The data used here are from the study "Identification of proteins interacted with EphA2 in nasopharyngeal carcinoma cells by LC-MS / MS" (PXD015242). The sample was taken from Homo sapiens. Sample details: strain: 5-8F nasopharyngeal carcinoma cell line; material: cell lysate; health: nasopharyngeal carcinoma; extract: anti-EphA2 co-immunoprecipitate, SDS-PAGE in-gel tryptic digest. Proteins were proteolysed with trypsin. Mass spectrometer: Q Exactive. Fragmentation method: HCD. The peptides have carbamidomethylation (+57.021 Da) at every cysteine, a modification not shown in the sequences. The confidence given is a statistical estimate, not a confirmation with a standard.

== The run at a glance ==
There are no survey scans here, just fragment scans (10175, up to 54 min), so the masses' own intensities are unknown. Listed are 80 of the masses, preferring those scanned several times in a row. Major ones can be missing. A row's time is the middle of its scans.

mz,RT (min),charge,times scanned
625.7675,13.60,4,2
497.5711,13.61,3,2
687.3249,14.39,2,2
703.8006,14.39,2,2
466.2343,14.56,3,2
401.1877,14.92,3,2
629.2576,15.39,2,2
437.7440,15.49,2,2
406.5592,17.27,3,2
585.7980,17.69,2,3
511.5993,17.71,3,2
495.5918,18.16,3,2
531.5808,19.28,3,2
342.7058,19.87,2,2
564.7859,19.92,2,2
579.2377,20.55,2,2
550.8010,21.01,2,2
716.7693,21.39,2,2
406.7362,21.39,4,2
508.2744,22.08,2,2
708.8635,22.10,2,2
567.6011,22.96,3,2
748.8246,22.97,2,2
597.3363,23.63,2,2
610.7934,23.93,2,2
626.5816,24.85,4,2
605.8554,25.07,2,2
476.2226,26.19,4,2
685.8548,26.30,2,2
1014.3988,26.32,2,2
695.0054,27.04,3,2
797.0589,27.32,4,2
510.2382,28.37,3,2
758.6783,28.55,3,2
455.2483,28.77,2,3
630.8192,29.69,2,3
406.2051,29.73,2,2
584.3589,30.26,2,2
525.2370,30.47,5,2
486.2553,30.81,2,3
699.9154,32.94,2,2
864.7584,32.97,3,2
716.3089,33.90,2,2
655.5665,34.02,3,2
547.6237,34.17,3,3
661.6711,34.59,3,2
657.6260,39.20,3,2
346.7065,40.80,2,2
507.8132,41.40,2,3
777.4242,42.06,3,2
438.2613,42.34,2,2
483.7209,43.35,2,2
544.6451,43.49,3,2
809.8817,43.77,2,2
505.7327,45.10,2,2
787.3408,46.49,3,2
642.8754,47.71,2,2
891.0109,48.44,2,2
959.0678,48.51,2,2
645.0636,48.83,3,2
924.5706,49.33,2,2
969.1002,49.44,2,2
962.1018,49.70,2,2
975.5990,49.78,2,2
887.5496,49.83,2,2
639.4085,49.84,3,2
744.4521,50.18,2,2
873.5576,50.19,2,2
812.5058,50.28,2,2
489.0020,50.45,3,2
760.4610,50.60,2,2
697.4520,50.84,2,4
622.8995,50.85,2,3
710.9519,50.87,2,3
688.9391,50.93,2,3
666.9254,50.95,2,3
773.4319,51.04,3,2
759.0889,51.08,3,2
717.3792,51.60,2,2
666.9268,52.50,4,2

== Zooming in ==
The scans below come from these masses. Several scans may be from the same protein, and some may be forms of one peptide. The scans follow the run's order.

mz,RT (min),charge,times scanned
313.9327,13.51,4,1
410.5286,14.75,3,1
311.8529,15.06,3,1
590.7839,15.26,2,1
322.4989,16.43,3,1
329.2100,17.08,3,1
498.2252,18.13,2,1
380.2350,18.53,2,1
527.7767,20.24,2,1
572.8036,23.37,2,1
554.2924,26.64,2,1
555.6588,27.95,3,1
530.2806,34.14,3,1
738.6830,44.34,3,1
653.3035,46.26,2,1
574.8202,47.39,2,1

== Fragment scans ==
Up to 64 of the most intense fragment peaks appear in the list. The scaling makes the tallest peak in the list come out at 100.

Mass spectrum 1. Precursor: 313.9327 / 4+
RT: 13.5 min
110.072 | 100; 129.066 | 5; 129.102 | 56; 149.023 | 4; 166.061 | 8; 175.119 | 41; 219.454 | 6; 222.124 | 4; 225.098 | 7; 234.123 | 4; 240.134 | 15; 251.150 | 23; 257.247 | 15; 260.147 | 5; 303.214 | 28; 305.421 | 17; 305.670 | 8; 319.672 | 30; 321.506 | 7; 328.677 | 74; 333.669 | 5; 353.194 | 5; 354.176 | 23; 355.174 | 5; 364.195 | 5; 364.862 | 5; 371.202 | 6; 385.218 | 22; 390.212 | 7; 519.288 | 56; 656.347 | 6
Putative peptide: KQNLLHSEKR (prob. 99%)
Source protein: Protein phosphatase 1 regulatory subunit 12A (PPP1R12A, O14974)
Ions assigned:
imm H	110.07
y5^2+	328.68
y4	519.29
y1	175.12
y5-18^2+	319.67
y2	303.21
int LH	251.15
b3-17	354.18
y6^2+	385.22
b2-17	240.13
int HS	225.10
y5	656.35
b3	371.20
y5^3+	219.45
y4^2+	260.15
b3-18	353.19

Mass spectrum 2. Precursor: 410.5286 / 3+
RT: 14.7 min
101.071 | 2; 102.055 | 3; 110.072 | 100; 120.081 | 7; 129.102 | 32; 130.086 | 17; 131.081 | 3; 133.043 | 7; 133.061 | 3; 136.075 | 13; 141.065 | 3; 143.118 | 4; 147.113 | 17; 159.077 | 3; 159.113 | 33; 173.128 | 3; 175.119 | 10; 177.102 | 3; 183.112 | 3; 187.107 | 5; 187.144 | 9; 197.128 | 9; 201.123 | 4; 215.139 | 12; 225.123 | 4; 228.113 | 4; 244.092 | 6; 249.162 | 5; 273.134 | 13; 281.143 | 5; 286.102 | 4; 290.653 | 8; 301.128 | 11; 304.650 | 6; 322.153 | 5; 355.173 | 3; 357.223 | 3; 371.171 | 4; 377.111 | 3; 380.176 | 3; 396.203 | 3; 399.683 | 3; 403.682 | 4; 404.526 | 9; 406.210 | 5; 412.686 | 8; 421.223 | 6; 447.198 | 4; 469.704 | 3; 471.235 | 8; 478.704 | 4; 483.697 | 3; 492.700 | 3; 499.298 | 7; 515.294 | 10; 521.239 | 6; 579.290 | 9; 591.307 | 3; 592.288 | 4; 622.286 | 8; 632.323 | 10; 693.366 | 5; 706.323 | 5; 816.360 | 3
Putative peptide: HYLGHTDCVK (prob. 99%)
Source protein: Echinoderm microtubule-associated protein-like 4 (EML4, Q9HC35)
Ions assigned:
imm H	110.07
y1-18	129.10
y1	147.11
y1-17	130.09
imm Y	136.08
a2	273.13
b2	301.13
precursor-18^3+	404.53
b7^2+	412.69
y5	622.29
b4	471.24
imm C(cam)	133.04
y4	521.24
b5^2+	304.65
y3	406.21
b7-18^2+	403.68
y6-18^2+	371.17
b3-18	396.20
int TDC	377.11
y6^2+	380.18
b8^2+	492.70
y7	816.36
b6^2+	355.17
b8-18^2+	483.70
y7-18^2+	399.68

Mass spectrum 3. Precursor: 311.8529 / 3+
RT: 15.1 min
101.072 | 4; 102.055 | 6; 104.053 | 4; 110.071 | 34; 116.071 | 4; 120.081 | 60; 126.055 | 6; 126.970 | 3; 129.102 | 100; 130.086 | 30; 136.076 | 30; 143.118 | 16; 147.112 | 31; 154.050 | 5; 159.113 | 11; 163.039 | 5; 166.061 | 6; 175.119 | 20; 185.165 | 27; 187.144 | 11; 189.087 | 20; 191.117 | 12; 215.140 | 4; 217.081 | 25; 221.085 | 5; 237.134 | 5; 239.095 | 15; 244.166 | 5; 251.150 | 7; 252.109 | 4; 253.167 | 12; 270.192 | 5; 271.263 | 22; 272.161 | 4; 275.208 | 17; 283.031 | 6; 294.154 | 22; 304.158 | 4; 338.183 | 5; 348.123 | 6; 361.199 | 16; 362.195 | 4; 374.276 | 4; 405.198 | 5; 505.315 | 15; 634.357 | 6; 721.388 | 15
Putative peptide: LVSEMVKK (prob. 99%)
Source protein: Serine/threonine-protein phosphatase 4 regulatory subunit 1 (PPP4R1, Q8TF05)
Ions assigned:
y1-18	129.10
y1	147.11
y1-17	130.09
a2	185.17
y2	275.21
y6^2+	361.20
y4	505.32
y6	721.39
imm E	102.06
y5	634.36
int SEM	348.12
y3	374.28
imm M	104.05

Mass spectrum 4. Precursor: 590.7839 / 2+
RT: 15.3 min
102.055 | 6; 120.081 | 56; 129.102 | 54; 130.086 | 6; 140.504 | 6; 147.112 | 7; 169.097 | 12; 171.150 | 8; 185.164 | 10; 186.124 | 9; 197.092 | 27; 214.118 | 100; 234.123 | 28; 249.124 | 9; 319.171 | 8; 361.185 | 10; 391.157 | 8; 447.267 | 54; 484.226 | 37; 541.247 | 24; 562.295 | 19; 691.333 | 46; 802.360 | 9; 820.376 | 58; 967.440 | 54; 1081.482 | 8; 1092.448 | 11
Putative peptide: unassigned

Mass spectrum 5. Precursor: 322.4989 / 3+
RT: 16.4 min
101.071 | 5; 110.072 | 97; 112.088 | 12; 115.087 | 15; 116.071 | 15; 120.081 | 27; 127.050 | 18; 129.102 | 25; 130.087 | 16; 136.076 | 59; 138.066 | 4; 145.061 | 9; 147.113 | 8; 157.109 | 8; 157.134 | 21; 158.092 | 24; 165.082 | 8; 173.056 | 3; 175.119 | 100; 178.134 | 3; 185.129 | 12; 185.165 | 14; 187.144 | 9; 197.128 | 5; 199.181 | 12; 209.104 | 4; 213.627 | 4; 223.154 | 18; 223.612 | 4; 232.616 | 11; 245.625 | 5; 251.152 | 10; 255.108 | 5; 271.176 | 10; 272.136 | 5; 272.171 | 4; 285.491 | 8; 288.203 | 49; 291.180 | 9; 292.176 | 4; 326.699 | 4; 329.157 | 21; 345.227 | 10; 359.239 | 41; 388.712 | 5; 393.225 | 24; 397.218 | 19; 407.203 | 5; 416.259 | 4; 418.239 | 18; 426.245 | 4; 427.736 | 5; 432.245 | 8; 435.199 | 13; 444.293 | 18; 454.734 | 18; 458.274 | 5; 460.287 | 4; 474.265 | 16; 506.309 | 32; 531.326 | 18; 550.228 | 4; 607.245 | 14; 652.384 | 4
Putative peptide: GDRYDALR (prob. 99%)
Source protein: Ubiquitin-like modifier-activating enzyme 6 (UBA6, A0AVT1)
Ions assigned:
y1	175.12
imm Y	136.08
y2	288.20
y3	359.24
y1-17	158.09
b3	329.16
int AL-28	157.13
y6^2+	397.22
y7^2+	454.73
y4	474.27
b5	607.25
int DRY	435.20
imm R-17	112.09
int AL	185.13
y2-17	271.18
a2	145.06
b3^2+	165.08
y1-18	157.11
int DR	272.14
int DRYD	550.23
b2	173.06

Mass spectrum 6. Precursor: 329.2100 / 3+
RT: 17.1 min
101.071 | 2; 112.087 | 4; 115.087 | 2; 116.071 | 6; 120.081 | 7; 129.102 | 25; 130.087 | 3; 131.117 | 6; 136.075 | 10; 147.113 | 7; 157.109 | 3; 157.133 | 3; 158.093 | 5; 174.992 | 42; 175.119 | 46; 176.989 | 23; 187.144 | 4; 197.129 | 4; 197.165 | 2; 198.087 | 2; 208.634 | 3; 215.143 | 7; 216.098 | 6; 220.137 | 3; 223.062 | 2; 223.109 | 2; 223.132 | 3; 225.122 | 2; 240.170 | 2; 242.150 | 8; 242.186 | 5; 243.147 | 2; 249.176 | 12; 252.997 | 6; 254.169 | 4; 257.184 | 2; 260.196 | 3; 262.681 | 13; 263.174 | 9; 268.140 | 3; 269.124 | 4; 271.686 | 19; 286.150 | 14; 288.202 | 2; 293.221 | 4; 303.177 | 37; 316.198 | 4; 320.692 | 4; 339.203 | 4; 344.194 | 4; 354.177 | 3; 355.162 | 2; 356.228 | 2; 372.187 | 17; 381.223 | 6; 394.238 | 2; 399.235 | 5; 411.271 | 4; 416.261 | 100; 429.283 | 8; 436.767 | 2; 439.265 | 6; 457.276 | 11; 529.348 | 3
Putative peptide: KLNTLLQR (prob. 99%)
Source protein: Heterogeneous nuclear ribonucleoprotein U (HNRNPU, Q00839)
Ions assigned:
y3	416.26
y1	175.12
y2	303.18
y2-17	286.15
b4	457.28
a4	429.28
int LQ	242.15
b4-18	439.27
int NT	216.10
b2	242.19
y3-17	399.24
y1-17	158.09
b3-17	339.20
imm R-17	112.09
y3^2+	208.63
y1-18	157.11
y4	529.35
b4-18^2+	220.14
imm Q	101.07
int NT-18	198.09
b3	356.23

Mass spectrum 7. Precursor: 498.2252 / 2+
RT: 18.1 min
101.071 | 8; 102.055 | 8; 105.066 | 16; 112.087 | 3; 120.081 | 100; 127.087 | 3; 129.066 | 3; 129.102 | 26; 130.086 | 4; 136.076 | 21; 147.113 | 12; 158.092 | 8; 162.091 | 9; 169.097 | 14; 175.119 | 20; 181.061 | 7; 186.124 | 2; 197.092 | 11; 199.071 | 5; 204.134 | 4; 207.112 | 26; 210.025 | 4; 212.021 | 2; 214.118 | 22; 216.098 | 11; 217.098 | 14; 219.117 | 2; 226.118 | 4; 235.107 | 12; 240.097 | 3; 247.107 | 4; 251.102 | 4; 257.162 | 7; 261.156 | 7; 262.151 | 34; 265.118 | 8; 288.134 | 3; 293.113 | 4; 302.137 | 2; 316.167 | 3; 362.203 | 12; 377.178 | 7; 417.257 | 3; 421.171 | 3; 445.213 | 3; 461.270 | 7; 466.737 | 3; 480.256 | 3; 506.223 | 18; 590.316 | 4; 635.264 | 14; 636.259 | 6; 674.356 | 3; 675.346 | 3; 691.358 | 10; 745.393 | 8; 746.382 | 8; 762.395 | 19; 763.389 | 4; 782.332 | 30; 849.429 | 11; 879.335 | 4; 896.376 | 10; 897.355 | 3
Putative peptide: no confident match

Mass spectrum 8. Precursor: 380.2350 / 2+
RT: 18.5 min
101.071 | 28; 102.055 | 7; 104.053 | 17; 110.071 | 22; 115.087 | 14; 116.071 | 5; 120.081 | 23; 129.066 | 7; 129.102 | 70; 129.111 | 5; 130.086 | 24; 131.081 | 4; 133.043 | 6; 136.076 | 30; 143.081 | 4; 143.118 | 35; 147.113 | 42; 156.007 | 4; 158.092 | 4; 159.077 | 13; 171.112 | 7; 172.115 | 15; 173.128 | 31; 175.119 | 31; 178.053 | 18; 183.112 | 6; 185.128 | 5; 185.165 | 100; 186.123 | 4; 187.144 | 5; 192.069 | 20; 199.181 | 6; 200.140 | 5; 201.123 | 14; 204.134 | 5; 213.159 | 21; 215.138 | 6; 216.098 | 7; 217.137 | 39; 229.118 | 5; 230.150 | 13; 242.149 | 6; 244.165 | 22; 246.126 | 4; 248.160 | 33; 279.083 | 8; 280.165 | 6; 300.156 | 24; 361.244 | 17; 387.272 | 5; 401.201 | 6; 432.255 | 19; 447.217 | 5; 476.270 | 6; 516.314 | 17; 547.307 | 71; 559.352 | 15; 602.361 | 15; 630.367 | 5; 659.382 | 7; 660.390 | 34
Putative peptide: VLADITK (prob. 98%)
Source protein: Ras GTPase-activating protein nGAP (RASAL2, Q9UJF2)
Ions assigned:
a2	185.17
y5	547.31
y1-18	129.10
y1	147.11
y6	660.39
y2	248.16
int LAD	300.16
y1-17	130.09
b2	213.16
y3	361.24
y2-18	230.15
y4	476.27
int ADIT	401.20

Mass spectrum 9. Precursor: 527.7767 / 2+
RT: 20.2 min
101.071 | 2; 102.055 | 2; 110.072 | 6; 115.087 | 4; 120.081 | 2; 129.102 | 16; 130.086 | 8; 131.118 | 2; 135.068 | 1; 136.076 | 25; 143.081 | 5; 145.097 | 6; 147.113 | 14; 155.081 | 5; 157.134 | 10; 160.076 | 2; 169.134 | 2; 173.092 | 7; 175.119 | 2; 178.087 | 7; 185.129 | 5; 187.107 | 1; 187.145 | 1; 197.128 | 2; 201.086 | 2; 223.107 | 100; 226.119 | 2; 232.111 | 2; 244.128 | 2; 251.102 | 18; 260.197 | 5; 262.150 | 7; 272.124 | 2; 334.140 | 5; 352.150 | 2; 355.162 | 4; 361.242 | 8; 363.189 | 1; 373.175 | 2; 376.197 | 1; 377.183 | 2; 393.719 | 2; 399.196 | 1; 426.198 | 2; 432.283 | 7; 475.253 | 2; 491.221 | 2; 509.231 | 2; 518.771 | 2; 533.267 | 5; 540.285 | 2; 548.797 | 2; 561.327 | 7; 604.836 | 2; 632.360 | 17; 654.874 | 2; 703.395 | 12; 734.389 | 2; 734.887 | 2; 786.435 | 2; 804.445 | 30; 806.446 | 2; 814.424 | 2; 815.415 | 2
Putative peptide: not identified

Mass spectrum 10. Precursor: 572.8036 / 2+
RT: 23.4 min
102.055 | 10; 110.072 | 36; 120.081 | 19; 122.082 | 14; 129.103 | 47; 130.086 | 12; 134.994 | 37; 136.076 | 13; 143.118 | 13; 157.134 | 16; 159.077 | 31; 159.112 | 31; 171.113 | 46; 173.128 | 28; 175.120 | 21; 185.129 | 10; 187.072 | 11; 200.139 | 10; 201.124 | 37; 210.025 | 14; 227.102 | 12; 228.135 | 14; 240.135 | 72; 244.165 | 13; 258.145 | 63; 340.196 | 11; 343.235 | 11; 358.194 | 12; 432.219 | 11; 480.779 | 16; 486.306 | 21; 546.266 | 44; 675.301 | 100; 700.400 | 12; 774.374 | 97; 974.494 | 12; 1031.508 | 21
Putative peptide: LGSLVENNE[+14.0157]R (prob. 85%)
Source protein: Eukaryotic translation initiation factor 3 subunit C-like protein (EIF3CL, B5ME19) (or a close relative)
Ions assigned:
y5	675.30
y6	774.37
b3-18	240.14
b3	258.15
b2	171.11
y4	546.27
int SL	201.12
int SL-28	173.13
y1	175.12
y9	1031.51
a2	143.12
y8	974.49
y3	432.22
imm E	102.06

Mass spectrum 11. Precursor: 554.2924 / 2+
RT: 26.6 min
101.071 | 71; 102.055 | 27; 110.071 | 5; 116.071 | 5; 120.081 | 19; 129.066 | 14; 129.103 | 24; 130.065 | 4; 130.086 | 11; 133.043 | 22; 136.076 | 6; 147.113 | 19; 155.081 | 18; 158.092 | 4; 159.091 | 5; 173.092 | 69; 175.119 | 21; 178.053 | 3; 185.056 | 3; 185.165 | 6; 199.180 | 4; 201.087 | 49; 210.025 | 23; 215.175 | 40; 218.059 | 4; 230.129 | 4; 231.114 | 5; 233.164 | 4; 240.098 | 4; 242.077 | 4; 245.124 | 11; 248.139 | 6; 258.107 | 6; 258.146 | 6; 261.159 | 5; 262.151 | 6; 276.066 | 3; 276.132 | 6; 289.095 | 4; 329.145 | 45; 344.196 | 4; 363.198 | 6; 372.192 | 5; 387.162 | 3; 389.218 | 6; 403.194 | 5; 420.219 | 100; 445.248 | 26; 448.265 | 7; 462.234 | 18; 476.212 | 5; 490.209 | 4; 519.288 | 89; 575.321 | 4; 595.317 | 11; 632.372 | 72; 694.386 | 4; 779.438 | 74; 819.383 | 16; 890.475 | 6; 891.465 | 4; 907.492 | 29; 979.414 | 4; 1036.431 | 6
Putative peptide: unassigned

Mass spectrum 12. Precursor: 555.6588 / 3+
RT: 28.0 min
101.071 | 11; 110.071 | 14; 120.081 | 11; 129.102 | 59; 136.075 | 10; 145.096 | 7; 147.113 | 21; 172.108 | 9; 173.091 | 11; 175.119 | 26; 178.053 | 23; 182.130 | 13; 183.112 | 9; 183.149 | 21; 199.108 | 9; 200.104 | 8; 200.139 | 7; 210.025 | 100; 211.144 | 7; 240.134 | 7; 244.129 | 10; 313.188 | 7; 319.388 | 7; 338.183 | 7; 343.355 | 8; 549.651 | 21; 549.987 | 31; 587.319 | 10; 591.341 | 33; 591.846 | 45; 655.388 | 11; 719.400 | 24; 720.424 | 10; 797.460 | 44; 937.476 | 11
Putative peptide: unassigned

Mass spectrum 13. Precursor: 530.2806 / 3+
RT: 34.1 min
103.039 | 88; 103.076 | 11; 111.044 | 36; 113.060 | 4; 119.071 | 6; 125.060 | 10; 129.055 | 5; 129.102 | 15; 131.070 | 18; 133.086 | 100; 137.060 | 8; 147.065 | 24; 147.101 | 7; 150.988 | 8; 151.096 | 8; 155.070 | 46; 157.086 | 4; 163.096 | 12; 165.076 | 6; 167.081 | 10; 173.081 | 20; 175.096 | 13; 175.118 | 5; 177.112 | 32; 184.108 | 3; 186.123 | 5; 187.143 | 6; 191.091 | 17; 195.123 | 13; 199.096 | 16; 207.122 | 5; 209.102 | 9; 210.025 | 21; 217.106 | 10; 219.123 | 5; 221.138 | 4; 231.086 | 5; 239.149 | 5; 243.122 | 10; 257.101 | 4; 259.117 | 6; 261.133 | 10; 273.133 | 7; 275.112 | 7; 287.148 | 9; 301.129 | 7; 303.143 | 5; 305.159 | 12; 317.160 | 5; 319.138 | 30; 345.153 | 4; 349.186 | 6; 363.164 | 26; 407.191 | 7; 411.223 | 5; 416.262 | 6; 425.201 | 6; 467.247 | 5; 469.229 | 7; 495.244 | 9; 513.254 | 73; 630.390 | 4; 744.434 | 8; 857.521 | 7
Putative peptide: QMADTGKLNTLLQR (prob. 90%)
Source protein: Heterogeneous nuclear ribonucleoprotein U (HNRNPU, Q00839)
Ions assigned:
y6	744.43
y7	857.52
y3	416.26
y1	175.12
a3	303.14
y5	630.39

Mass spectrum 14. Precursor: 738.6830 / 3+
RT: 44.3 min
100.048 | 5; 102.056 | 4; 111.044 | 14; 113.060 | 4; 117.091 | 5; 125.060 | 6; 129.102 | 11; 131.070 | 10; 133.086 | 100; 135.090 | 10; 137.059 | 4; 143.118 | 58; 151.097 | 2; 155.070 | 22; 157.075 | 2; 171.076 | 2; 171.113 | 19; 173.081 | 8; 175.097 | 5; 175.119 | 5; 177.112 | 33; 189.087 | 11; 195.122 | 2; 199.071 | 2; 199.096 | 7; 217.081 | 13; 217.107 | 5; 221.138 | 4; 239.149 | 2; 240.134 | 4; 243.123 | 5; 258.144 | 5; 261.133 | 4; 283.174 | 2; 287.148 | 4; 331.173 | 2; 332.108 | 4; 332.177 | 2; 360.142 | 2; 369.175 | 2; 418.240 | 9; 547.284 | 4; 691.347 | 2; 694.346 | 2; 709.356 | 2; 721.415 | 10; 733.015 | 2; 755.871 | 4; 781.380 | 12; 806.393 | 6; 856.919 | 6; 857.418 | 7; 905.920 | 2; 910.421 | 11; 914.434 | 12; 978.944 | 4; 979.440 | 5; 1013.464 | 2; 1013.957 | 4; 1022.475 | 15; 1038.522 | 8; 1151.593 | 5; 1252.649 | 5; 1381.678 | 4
Putative peptide: unknown

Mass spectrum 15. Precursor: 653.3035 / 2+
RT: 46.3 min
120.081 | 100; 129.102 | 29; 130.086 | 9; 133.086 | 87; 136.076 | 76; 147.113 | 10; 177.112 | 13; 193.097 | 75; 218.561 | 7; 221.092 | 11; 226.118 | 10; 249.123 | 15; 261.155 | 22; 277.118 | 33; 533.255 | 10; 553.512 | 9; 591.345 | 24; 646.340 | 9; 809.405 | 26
Putative peptide: GYFEYIE[+14.0157]ENK (prob. 45%); GYFEYIEE[+14.0157]NK (prob. 45%)
Source protein: Heterogeneous nuclear ribonucleoprotein U (HNRNPU, Q00839)
Ions assigned (best match):
imm F	120.08
imm Y	136.08
a2	193.10
int FE	277.12
y1-18	129.10
y6	809.41
y2	261.16
int FE-28	249.12
b2	221.09
y4	533.26
y1	147.11
y1-17	130.09
y5	646.34

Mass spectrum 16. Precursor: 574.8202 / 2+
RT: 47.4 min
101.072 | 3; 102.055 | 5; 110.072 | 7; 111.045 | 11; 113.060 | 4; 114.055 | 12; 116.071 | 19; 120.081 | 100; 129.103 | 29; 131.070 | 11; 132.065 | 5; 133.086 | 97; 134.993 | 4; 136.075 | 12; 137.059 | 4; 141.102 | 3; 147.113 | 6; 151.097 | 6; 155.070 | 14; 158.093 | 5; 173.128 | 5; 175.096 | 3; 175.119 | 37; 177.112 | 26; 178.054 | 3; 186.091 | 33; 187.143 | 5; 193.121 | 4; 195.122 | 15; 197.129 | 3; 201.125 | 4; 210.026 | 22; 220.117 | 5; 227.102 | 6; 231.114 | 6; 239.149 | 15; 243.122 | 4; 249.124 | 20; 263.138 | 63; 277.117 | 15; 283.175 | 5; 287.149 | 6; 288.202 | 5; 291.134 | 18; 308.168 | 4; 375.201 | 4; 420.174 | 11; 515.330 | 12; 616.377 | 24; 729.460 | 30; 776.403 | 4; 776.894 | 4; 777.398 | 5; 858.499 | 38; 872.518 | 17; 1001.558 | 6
Putative peptide: FE[+14.0157]ELTNLIR (prob. 60%); FEE[+14.0157]LTNLIR (prob. 30%)
Source protein: Eukaryotic translation initiation factor 3 subunit C-like protein (EIF3CL, B5ME19) (or a close relative)
Ions assigned (best match):
imm F	120.08
a2	263.14
y7	858.50
y1	175.12
y6	729.46
y5	616.38
b2	291.13
y4	515.33
b3	420.17
y8	1001.56
imm E	102.06
y2	288.20
y1-17	158.09

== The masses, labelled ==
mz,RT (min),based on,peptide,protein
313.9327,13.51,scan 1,KQNLLHSEKR,PPP1R12A
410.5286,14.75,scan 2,HYLGHTDCVK,EML4
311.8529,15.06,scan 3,LVSEMVKK,PPP4R1
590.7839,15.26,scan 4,unlabelled,-
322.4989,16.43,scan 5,GDRYDALR,UBA6
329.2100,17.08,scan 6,KLNTLLQR,HNRNPU
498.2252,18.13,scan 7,unlabelled,-
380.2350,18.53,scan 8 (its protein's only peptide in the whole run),VLADITK,RASAL2 (rests on one peptide)
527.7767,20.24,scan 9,unlabelled,-
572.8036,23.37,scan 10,LGSLVENNE[+14.0157]R,EIF3CL (or a close relative)
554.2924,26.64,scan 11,unlabelled,-
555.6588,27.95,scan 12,unlabelled,-
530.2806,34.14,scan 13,QMADTGKLNTLLQR,HNRNPU
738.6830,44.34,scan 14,unlabelled,-
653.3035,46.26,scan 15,GYFEYIE[+14.0157]ENK (site uncertain),HNRNPU
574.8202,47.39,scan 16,FE[+14.0157]ELTNLIR (site uncertain),EIF3CL (or a close relative)

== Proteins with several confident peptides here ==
- Scans 6, 13 and 15: 3 peptides of Heterogeneous nuclear ribonucleoprotein U (HNRNPU, Q00839). These scans cover residues 256-265 and 545-558 of its 825 residues.
- Scans 10 and 16: 2 peptides of Eukaryotic translation initiation factor 3 subunit C-like protein (EIF3CL, B5ME19). These scans cover residues 57-65 and 864-873 of its 914 residues. Each could also come from a close relative.